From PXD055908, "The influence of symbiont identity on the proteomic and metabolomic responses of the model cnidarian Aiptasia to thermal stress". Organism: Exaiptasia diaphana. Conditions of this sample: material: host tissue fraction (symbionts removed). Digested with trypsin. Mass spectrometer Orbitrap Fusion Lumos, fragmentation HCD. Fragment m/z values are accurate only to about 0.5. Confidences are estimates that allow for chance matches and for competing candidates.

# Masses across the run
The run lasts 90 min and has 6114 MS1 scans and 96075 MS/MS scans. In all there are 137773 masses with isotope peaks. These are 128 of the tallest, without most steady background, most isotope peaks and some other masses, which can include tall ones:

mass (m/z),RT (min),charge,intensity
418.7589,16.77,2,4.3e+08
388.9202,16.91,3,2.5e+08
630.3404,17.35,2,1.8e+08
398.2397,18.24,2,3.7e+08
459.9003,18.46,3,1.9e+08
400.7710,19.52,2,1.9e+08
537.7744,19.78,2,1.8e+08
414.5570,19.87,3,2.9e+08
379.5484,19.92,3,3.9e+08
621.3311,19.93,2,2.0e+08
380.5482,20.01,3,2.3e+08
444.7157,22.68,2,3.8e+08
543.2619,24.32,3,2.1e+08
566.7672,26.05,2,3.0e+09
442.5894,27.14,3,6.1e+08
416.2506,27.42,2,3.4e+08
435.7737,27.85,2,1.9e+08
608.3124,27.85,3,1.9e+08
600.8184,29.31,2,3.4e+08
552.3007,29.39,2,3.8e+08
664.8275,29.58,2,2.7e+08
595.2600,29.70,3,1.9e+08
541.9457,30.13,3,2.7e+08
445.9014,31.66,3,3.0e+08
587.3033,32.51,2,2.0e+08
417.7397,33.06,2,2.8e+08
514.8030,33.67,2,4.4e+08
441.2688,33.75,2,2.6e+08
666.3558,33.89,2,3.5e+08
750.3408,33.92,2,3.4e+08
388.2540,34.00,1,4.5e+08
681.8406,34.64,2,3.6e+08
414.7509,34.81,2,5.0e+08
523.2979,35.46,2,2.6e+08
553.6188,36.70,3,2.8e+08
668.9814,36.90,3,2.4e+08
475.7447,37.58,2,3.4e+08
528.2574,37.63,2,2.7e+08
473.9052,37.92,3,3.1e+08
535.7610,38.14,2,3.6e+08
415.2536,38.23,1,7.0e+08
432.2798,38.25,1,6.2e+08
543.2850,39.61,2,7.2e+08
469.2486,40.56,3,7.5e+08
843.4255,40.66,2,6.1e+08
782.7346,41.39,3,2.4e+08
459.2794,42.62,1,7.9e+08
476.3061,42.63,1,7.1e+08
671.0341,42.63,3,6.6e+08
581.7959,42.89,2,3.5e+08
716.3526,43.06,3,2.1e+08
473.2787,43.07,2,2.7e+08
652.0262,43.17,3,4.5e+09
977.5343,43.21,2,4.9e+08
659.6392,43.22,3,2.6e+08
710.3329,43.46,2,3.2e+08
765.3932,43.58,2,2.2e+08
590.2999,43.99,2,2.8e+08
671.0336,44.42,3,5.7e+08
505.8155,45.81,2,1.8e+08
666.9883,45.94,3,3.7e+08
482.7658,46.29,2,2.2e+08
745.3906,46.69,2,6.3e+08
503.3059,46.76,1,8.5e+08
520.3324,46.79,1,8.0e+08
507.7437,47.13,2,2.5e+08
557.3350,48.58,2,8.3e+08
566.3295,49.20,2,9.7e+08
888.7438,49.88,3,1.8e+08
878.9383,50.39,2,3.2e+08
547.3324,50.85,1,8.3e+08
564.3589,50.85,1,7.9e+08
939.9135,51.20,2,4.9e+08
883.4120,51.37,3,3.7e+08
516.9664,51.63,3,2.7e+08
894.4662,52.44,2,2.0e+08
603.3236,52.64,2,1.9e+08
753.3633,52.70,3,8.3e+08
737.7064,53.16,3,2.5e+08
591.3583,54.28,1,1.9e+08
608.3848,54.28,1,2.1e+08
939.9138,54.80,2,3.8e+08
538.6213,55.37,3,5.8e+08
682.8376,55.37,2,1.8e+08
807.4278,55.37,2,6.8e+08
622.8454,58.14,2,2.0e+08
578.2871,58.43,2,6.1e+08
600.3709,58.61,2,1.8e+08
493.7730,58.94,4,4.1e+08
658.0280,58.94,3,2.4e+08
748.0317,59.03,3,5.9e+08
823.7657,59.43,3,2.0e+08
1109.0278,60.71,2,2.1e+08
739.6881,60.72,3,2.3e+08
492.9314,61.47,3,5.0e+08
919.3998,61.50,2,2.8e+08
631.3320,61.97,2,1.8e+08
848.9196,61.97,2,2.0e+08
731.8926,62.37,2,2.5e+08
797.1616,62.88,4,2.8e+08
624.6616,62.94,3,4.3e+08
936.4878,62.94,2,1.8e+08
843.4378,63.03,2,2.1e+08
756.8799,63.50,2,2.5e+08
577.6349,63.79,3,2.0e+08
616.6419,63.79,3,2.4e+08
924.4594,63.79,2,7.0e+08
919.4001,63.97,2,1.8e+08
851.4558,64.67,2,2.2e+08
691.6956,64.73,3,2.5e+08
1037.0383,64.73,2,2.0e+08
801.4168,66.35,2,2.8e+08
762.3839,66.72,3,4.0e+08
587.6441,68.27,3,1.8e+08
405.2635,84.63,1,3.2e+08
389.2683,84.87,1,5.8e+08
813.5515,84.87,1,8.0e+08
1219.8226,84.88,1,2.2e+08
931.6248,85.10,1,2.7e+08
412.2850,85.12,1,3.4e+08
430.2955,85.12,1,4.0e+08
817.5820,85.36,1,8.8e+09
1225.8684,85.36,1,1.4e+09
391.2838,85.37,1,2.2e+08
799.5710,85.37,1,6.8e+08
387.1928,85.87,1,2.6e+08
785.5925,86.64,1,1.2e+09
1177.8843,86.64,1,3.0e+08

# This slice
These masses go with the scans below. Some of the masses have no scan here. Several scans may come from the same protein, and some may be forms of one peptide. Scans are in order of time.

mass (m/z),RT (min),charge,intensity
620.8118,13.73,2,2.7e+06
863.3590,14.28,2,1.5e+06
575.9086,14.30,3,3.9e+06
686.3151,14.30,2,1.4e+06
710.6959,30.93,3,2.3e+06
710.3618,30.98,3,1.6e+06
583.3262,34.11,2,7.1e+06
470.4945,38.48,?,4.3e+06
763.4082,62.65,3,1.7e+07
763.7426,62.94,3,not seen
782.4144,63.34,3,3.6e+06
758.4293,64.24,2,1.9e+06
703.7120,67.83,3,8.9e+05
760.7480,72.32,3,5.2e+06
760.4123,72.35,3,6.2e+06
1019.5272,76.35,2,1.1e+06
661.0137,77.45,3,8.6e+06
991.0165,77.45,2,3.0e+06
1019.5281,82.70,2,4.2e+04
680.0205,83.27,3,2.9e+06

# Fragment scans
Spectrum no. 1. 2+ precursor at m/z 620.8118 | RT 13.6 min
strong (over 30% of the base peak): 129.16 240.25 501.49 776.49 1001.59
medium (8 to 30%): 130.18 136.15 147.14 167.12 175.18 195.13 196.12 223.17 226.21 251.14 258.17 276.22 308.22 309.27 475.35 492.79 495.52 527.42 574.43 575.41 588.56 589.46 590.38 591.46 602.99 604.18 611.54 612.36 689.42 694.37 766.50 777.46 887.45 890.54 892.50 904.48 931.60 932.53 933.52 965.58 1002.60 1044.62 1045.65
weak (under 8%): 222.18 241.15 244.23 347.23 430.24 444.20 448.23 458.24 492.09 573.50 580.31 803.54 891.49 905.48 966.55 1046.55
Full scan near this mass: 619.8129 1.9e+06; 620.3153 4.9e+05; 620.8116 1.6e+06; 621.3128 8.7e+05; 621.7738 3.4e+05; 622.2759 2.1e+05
Likeliest peptide: [-17.0265]-QKPQSVDQAEK
Confidence in the match: 99%
Alternatives: none in contention
Fragment assignments: y1 147.14 | y2 276.22 | y3 347.23 | y4 475.35 | y5 590.38 | y6 689.42 | y7 776.49 | y8 904.48 | y9 1001.59 | y9^2 501.49 | b2 240.25 | b7 766.50 | b9 965.58 | y1-18 129.16 | y4-17 458.24 | y8-17 887.45 | b2-18 222.18 | b2-17 223.17 | b4-17 448.23 | a3 309.27 | y5 13C 591.46 | y7 13C 777.46 | y8 13C 905.48 | b9 13C 966.55 | y9 13C 1002.60

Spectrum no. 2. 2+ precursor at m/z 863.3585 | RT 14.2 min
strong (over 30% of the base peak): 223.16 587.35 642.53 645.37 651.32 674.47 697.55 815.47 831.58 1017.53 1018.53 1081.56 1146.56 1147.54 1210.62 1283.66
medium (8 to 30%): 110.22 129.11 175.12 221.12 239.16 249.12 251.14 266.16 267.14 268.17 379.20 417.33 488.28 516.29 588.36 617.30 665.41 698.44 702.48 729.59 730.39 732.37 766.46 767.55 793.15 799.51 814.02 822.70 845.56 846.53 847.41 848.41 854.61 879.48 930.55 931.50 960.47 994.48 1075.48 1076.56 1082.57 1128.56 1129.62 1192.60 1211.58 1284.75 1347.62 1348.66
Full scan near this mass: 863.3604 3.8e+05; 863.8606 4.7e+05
Likeliest peptide: SYQHESDLDSM[+15.9949]QNR
Confidence in the match: 99%
Alternatives: none in contention
Fragment assignments: y1 175.12 | y3 417.33 | y5 651.32 | y6 766.46 | y7 879.48 | y8 994.48 | y9 1081.56 | y10 1210.62 | y11 1347.62 | y11^2 674.47 | b2 251.14 | b3 379.20 | b4 516.29 | b5 645.37 | b6 732.37 | b7 847.41 | b8 960.47 | b9 1075.48 | y10-18 1192.60 | a2 223.16 | a4 488.28 | a5 617.30 | precursor-18^2 854.61 | immonium H 110.22 | y6 13C 767.55 | b7 13C 848.41 | b9 13C 1076.56 | y9 13C 1082.57 | y10 13C 1211.58 | y11 13C 1348.66

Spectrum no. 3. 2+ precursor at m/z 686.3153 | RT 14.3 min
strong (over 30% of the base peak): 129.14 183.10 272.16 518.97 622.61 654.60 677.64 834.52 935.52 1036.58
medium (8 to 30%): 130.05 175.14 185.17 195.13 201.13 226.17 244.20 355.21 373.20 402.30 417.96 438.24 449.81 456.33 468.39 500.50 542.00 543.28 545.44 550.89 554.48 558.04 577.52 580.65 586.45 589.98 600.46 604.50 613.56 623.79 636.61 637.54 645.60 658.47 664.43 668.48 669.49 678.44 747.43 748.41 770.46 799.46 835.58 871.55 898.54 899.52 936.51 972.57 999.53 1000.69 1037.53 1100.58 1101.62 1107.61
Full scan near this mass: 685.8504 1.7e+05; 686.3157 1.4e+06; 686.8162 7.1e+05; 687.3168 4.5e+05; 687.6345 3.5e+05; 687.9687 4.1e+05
Likeliest peptide: [+42.0106]-SAATTSM[+15.9949]M[+15.9949]DKVR
Confidence in the match: 99%
Alternatives: none in contention
Fragment assignments: y1 175.14 | y3 402.30 | y5 664.43 | y7 898.54 | y7^2 449.81 | y8 999.53 | y8^2 500.50 | y9 1100.58 | y9^2 550.89 | y10^2 586.45 | b1 130.05 | b2 201.13 | b3 272.16 | b4 373.20 | b2-18 183.10 | b4-18 355.21 | b5-18 456.33 | b6-18 543.28 | a3 244.20 | precursor-18^2 677.64 | y7 13C 899.52 | y8 13C 1000.69 | y9 13C 1101.62

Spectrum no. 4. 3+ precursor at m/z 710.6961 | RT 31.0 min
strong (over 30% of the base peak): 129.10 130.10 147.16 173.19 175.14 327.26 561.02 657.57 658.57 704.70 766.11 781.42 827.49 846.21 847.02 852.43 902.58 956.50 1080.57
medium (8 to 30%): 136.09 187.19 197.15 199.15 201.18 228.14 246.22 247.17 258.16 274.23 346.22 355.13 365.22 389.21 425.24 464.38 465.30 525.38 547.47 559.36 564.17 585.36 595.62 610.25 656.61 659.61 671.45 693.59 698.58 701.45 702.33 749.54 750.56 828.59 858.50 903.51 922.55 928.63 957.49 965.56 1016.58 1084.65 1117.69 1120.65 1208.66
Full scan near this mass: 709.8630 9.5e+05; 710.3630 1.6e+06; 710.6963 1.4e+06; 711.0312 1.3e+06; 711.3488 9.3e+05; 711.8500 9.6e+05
Likeliest peptide: ARLDELEEKQEQDAEVVK with an M+1 precursor
Confidence in the match: 99%
Alternatives: none in contention
Fragment assignments: y1 147.16 | y2 246.22 | y3^2 173.19 | b2 228.14 | b5 585.36 | b6 698.58 | b7 827.49 | b8 956.50 | b9 1084.65 | b11^2 671.45 | y1-18 129.10 | y3-18 327.26 | precursor-18^3 704.70 | b8 13C 957.49

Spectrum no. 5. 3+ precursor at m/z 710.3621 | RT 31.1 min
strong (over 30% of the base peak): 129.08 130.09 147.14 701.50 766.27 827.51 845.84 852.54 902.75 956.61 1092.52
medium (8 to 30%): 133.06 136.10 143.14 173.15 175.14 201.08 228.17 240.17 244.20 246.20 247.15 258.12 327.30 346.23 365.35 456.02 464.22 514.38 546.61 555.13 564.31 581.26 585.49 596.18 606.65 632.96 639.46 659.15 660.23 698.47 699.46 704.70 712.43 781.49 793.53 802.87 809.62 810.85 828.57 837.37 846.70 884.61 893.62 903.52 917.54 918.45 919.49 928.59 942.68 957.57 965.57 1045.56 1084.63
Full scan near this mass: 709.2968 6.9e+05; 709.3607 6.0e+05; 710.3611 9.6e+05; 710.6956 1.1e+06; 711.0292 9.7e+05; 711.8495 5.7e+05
Likeliest peptide: ARLDELEEKQEQDAEVVK
Confidence in the match: 99%
Alternatives: none in contention
Fragment assignments: y1 147.14 | y2 246.20 | y3^2 173.15 | y8 917.54 | y9 1045.56 | b2 228.17 | b5 585.49 | b6 698.47 | b7 827.51 | b8 956.61 | b9 1084.63 | y1-18 129.08 | y3-18 327.30 | a8 928.59 | b16^2 or y16-18^2 942.68 | precursor-18^3 704.70 | b8 13C 957.57

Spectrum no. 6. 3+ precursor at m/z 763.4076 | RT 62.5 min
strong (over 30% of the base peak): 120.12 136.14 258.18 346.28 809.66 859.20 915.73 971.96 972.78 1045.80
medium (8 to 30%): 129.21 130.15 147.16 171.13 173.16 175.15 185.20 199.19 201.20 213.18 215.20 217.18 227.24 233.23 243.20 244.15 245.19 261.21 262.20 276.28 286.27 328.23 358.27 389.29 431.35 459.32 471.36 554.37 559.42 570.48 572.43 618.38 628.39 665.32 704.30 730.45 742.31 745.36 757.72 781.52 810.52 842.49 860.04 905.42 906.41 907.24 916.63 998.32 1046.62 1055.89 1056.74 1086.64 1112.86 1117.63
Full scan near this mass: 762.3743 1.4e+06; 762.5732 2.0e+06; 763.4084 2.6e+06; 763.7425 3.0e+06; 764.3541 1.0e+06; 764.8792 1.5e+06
Likeliest peptide: TPFLLVGTQVDLRDDAGTLEK
Confidence in the match: 99%
Alternatives: none in contention
Fragment assignments: y1 147.16 | y2 276.28 | y3 389.29 | y6 618.38 | y10 1117.63 | y10^2 559.42 | y13^2 730.45 | y15^2 809.66 | y16^2 859.20 | y17^2 915.73 | y18^2 971.96 | y19^2 1045.80 | b2 199.19 | b3 346.28 | b4 459.32 | b5 572.43 | y2-18 258.18 | b3-18 328.23 | b5-18 554.37 | a2 171.13 | a4 431.35 | precursor-18^3 757.72 | immonium F 120.12

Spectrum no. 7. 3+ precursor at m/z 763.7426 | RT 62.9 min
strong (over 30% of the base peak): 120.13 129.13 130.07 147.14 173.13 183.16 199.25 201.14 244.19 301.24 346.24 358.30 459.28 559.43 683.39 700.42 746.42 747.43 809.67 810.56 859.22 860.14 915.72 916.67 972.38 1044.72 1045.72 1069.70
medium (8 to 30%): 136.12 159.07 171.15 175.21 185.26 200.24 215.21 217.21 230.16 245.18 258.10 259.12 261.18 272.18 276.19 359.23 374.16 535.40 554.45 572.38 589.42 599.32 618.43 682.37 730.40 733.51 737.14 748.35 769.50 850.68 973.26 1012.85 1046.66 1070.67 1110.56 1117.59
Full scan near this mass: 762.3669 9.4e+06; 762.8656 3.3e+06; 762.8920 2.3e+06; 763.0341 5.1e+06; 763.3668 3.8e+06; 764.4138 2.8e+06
Likeliest peptide: TPFLLVGTQVDLRDDAGTLEK with an M+1 precursor
Confidence in the match: 99%
Alternatives: none in contention
Fragment assignments: y1 147.14 | y2 276.19 | y6 618.43 | y7 733.51 | y10 1117.59 | y10^2 559.43 | y13^2 730.40 | y15^2 809.67 | y16^2 859.22 | y17^2 915.72 | y18^2 972.38 | y19^2 1045.72 | b2 199.25 | b3 346.24 | b4 459.28 | b5 572.38 | y1-18 129.13 | y2-18 258.10 | b5-18 554.45 | b14-18^2 769.50 | a2 171.15 | immonium F 120.13

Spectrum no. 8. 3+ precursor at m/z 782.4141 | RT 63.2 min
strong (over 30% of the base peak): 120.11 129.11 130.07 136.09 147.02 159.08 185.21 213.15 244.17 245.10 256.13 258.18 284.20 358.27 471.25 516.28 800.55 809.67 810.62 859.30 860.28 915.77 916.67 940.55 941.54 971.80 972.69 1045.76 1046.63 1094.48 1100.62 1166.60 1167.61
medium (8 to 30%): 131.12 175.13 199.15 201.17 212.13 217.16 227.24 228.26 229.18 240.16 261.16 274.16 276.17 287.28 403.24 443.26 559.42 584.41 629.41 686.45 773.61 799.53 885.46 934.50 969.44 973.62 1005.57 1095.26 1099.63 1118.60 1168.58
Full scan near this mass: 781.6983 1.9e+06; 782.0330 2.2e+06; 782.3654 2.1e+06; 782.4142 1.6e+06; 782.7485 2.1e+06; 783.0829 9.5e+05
Relative to scan 6, this peptide measures about 57.02 Da heavier. Recurring here: that scan's y1, y2, y10^2, y15^2, y16^2, y17^2, y18^2 and y19^2. Shifted by that mass: scan 6's b2 to 256.13, b3 to 403.24, b4 to 516.28, b5 to 629.41.
Likeliest peptide: [+57.0215]-TPFLLVGTQVDLRDDAGTLEK
Confidence in the match: 90%
Alternatives: none in contention
Fragment assignments: y1 147.02 | y2 276.17 | y5^2 274.16 | y10^2 559.42 | y15^2 809.67 | y16^2 859.30 | y17^2 915.77 | y18^2 971.80 | y19^2 1045.76 | y20^2 1094.48 | b1 159.08 | b2 256.13 | b3 403.24 | b4 516.28 | b5 629.41 | y1-18 129.11 | a2 228.26 | immonium F 120.11

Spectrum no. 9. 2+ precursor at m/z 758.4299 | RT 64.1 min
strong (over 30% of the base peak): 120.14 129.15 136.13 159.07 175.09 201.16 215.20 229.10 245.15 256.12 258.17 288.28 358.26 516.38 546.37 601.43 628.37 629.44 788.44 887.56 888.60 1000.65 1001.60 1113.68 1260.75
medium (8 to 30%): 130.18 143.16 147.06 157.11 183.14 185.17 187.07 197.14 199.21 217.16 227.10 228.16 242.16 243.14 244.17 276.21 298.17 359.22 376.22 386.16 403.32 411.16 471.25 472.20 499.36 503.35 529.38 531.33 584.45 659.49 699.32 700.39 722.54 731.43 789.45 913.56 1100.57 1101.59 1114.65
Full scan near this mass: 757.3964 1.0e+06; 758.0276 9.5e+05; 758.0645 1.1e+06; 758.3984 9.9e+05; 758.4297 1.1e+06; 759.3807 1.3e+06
Relative to scan 8, this peptide measures about 829.38 Da lighter. The peaks in common include that scan's b1, b2, b4 and b5.
Likeliest peptide: [+57.0215]-TPFLLVGTQVDLR
Confidence in the match: 80%
Alternatives: anything else, 20%
Fragment assignments: y1 175.09 | y2 288.28 | y6 731.43 | y7 788.44 | y8 887.56 | y9 1000.65 | y10 1113.68 | y11 1260.75 | b1 159.07 | b2 256.12 | b4 516.38 | b5 629.44 | y1-18 157.11 | a5 601.43 | y3 or b3 403.32 | immonium F 120.14 | y7 13C 789.45 | y8 13C 888.60 | y9 13C 1001.60 | y10 13C 1114.65

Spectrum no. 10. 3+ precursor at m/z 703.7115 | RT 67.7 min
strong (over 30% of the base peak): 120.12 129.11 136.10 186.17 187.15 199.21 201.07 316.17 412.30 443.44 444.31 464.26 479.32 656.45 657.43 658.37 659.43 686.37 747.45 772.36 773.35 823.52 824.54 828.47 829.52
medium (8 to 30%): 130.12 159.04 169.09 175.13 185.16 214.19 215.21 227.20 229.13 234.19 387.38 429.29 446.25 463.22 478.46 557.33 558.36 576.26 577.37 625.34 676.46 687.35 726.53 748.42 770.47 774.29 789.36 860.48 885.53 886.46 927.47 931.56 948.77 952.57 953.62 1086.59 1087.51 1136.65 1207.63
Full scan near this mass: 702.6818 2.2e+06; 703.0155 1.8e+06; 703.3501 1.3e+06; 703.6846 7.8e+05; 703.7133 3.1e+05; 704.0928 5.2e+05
Likeliest peptide: NVFDEAILAALEPPEQPKK
Confidence in the match: 99%
Alternatives: none in contention
Fragment assignments: y6 726.53 | y7 823.52 | y7^2 412.30 | y8 952.57 | y10 1136.65 | y11 1207.63 | y17^2 948.77 | b2 214.19 | b6 676.46 | b7 789.36 | y1-18 129.11 | b8-17 885.53 | b9-18^2 478.46 | b16-18^2 860.48 | a2 186.17 | immonium F 120.12 | y7 13C 824.54

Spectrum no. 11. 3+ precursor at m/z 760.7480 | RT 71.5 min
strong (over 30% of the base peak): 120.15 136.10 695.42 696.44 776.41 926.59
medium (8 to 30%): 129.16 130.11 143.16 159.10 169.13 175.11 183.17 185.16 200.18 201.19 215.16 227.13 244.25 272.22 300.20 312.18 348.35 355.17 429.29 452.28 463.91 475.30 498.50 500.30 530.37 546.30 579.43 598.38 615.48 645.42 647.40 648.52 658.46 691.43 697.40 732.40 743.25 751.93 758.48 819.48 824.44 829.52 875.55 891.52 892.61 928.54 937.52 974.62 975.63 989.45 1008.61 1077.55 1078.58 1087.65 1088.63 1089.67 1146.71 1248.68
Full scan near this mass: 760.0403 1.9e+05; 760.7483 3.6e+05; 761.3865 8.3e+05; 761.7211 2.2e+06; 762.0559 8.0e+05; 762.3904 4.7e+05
Likeliest peptide: GLKNVFDEAILAALEPPEQPK with an M+1 precursor
Confidence in the match: 90%
Alternatives: none in contention
Fragment assignments: y2 244.25 | y5 598.38 | y6 695.42 | y6^2 348.35 | y7 824.44 | y8 937.52 | y9 1008.61 | b8^2 452.28 | b9 974.62 | b10 1087.65 | y1-18 129.16 | y3-17 355.17 | a2 143.16 | a8 or y16-18^2 875.55 | immonium F 120.15 | y6 13C 696.44 | b10 13C 1088.63

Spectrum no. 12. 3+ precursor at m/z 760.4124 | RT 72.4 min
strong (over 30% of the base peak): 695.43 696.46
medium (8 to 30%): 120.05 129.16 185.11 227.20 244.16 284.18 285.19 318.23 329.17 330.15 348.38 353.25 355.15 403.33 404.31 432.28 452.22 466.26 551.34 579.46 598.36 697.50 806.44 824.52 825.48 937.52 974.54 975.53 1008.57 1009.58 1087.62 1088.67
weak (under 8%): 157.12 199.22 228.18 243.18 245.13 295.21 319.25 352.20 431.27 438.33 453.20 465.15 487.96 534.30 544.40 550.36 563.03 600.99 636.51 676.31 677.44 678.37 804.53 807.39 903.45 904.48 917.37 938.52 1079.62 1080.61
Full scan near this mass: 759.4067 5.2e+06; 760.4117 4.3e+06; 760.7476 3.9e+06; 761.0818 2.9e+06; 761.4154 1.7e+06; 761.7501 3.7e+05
Likeliest peptide: GLKNVFDEAILAALEPPEQPK
Confidence in the match: 99%
Alternatives: none in contention
Fragment assignments: y2 244.16 | y5 598.36 | y6 695.43 | y6^2 348.38 | y7 824.52 | y8 937.52 | y9 1008.57 | y10 1079.62 | b8 903.45 | b8^2 452.22 | b9 974.54 | b9^2 487.96 | b10 1087.62 | b10^2 544.40 | b11^2 600.99 | b12^2 636.51 | y1-18 129.16 | y2-17 227.20 | y3-17 355.15 | y6-18 677.44 | y6-17 678.37 | y7-18 806.44 | immonium F 120.05 | y6 13C 696.46 | y7 13C 825.48 | b9 13C 975.53 | y9 13C 1009.58 | b10 13C 1088.67

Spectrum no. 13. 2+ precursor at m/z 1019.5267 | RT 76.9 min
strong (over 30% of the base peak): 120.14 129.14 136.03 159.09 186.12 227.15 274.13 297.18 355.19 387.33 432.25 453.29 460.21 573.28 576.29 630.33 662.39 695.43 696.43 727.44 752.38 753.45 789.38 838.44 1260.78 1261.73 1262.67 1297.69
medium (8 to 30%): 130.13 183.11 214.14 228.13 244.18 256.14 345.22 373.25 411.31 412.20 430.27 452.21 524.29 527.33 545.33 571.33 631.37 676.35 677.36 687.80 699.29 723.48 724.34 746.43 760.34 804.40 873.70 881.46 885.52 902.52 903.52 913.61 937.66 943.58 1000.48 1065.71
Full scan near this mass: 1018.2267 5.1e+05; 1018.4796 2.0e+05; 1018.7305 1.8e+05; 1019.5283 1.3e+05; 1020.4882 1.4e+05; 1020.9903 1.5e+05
Likeliest peptide: NVFDEAILAALE[+57.0215]PPEQPK
Confidence in the match: 30%
Alternatives: NVFDEAILAALEPPE[+57.0215]QPK, 10%; anything else, 60%
Fragment assignments for the leading candidate: y2 244.18 | y6 695.43 | y7 881.46 | y9 1065.71 | b2 214.14 | b6 676.35 | b7 789.38 | b8 902.52 | y1-18 129.14 | b8-17 885.52 | a2 186.12 | immonium F 120.14 | y6 13C 696.43

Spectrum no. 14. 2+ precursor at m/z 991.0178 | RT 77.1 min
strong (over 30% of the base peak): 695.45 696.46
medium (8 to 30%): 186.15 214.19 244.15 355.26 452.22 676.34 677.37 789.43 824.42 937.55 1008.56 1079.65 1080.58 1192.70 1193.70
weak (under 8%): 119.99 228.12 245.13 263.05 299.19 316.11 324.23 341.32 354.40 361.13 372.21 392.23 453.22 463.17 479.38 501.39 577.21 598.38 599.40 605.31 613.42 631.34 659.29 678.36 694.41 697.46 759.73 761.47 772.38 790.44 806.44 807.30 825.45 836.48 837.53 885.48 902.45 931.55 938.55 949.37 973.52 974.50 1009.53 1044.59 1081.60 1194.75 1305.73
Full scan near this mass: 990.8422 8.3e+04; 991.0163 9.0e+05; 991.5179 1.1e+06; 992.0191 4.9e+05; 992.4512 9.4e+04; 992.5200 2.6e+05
Against scan 10, this peptide measures about 128.09 Da lighter. Recurring here: that scan's b2, b6 and b7. Shifted by that mass: that scan's y6 to 598.38 (y5 here), y7 to 695.45 (y6 here), y8 to 824.42 (y7 here), y10 to 1008.56 (y9 here), y11 to 1079.65 (y10 here).
Likeliest peptide: NVFDEAILAALEPPEQPK
Confidence in the match: 99%
Alternatives: none in contention
Fragment assignments: y2 244.15 | y3 372.21 | y4 501.39 | y5 598.38 | y6 695.45 | y7 824.42 | y8 937.55 | y9 1008.56 | y10 1079.65 | y11 1192.70 | y12 1305.73 | b2 214.19 | b3 361.13 | b5 605.31 | b6 676.34 | b7 789.43 | b8 902.45 | b9 973.52 | b10 1044.59 | y3-17 355.26 | y7-18 806.44 | b6-17 659.29 | b7-17 772.38 | b8-17 885.48 | a2 186.15 | a5 577.21 | a7 761.47 | immonium F 119.99 | y5 13C 599.40 | y6 13C 696.46 | b7 13C 790.44 | y7-18 13C 807.30 | y7 13C 825.45 | y8 13C 938.55 | b9 13C 974.50 | y9 13C 1009.53 | y10 13C 1080.58 | y11 13C 1193.70

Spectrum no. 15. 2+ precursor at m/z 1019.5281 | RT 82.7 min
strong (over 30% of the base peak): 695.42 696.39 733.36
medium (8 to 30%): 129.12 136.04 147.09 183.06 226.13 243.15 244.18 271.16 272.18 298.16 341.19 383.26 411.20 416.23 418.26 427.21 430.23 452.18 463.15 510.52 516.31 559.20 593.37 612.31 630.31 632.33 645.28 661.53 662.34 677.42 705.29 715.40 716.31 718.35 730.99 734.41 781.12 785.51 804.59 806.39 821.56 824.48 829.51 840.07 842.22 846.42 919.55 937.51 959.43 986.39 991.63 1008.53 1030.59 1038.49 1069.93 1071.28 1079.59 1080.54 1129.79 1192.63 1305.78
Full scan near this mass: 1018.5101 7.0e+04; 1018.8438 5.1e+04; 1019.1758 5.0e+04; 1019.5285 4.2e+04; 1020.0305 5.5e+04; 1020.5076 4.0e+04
Against scan 14, this peptide measures about 57.02 Da heavier. Shared peaks include scan 14's y2, y6, y7, y8, y9, y10, y11 and y12. Shifted by that mass: that scan's b2 to 271.16, b3 to 418.26, b5 to 662.34, b6 to 733.36, b7 to 846.42.
Likeliest peptide: [+57.0215]-NVFDEAILAALEPPEQPK
Confidence in the match: 50%
Alternatives: anything else, 50%
Fragment assignments: y1 147.09 | y2 244.18 | y6 695.42 | y7 824.48 | y8 937.51 | y9 1008.53 | y10 1079.59 | y11 1192.63 | y12 1305.78 | b2 271.16 | b3 418.26 | b5 662.34 | b6 733.36 | b7 846.42 | b8 959.43 | b9 1030.59 | y1-18 129.12 | y2-18 226.13 | y6-18 677.42 | y7-18 806.39 | y8-18 919.55 | b4-17 516.31 | b5-17 645.28 | b6-18 715.40 | b6-17 716.31 | a2 243.15 | a6 705.29 | y6 13C 696.39 | b6 13C 734.41 | y10 13C 1080.54

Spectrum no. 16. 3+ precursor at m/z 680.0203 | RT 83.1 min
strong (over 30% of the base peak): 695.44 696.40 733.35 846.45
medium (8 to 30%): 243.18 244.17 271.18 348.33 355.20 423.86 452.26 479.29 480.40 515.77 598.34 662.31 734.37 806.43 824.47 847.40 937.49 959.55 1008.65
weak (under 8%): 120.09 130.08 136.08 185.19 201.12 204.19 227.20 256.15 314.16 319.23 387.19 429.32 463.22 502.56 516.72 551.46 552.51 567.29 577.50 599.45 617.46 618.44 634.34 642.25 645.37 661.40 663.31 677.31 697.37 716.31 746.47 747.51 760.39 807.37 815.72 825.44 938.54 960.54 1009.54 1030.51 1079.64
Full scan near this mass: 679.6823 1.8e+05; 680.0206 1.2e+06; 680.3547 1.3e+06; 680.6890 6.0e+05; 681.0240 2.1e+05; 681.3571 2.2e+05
Relative to scan 14, the neutral mass is about 57.02 Da heavier. Shared peaks include that scan's y2, y5, y6, y7, y8, y9 and y10. Shifted by that mass: that scan's b2 to 271.18, b5 to 662.31, b6 to 733.35, b7 to 846.45, b8 to 959.55.
Likeliest peptide: [+57.0215]-NVFDEAILAALEPPEQPK
Confidence in the match: 60%
Alternatives: anything else, 40%
Fragment assignments: y2 244.17 | y5 598.34 | y6 695.44 | y6^2 348.33 | y7 824.47 | y8 937.49 | y9 1008.65 | y10 1079.64 | b2 271.18 | b5 662.31 | b6 733.35 | b7 846.45 | b7^2 423.86 | b8 959.55 | b8^2 480.40 | b9 1030.51 | b9^2 515.77 | b10^2 551.46 | y1-17 130.08 | y2-17 227.20 | y3-17 355.20 | y6-18 677.31 | y7-18 806.43 | b6-17 716.31 | b14-18^2 760.39 | a2 243.18 | a5 634.34 | immonium F 120.09 | y5 13C 599.45 | b5 13C 663.31 | y6 13C 696.40 | b6 13C 734.37 | y7-18 13C 807.37 | y7 13C 825.44 | b7 13C 847.40 | b8 13C 960.54 | y9 13C 1009.54

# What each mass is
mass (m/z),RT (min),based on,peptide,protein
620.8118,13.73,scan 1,[-17.0265]-QKPQSVDQAEK,Cell division control protein 42 homolog (A0A913Y9T7)
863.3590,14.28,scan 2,SYQHESDLDSM[+15.9949]QNR,Tropomyosin (A0A913WTM8)
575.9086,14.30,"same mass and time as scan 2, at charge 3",SYQHESDLDSM[+15.9949]QNR,Tropomyosin (A0A913WTM8)
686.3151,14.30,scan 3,[+42.0106]-SAATTSM[+15.9949]M[+15.9949]DKVR,Tropomyosin (A0A913WTM8)
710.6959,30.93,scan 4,ARLDELEEKQEQDAEVVK with an M+1 precursor,Tropomyosin (A0A913WTM8)
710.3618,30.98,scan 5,ARLDELEEKQEQDAEVVK,Tropomyosin (A0A913WTM8)
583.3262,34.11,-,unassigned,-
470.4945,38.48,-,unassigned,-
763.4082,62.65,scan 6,TPFLLVGTQVDLRDDAGTLEK,Cell division control protein 42 homolog (A0A913Y9T7)
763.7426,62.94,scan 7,TPFLLVGTQVDLRDDAGTLEK with an M+1 precursor,Cell division control protein 42 homolog (A0A913Y9T7)
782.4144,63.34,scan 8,[+57.0215]-TPFLLVGTQVDLRDDAGTLEK,Cell division control protein 42 homolog (A0A913Y9T7)
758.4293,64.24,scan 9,[+57.0215]-TPFLLVGTQVDLR (uncertain),"Cell division control protein 42 homolog (A0A913Y9T7), if the peptide is right"
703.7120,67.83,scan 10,NVFDEAILAALEPPEQPKK,Cell division control protein 42 homolog (A0A913Y9T7)
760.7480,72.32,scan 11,GLKNVFDEAILAALEPPEQPK with an M+1 precursor,Cell division control protein 42 homolog (A0A913Y9T7)
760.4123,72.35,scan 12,GLKNVFDEAILAALEPPEQPK,Cell division control protein 42 homolog (A0A913Y9T7)
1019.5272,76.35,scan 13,NVFDEAILAALE[+57.0215]PPEQPK (only a guess),"Cell division control protein 42 homolog (A0A913Y9T7), if the peptide is right"
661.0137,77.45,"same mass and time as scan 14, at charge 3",NVFDEAILAALEPPEQPK,Cell division control protein 42 homolog (A0A913Y9T7)
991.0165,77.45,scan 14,NVFDEAILAALEPPEQPK,Cell division control protein 42 homolog (A0A913Y9T7)
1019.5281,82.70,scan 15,[+57.0215]-NVFDEAILAALEPPEQPK (uncertain),"Cell division control protein 42 homolog (A0A913Y9T7), if the peptide is right"
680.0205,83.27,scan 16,[+57.0215]-NVFDEAILAALEPPEQPK (uncertain),"Cell division control protein 42 homolog (A0A913Y9T7), if the peptide is right"

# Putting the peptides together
- Scans 1, 6, 7, 8, 10, 11, 12 and 14: 5 peptides of Cell division control protein 42 homolog (A0A913Y9T7). These scans cover residues 108-128, 134-144 and 164-185 of its 191 residues. Scans 9, 13, 15 and 16 may belong here too.
- Scans 2, 3, 4 and 5: 3 peptides of Tropomyosin (A0A913WTM8). These scans cover residues 2-13, 44-57 and 77-94 of its 252 residues.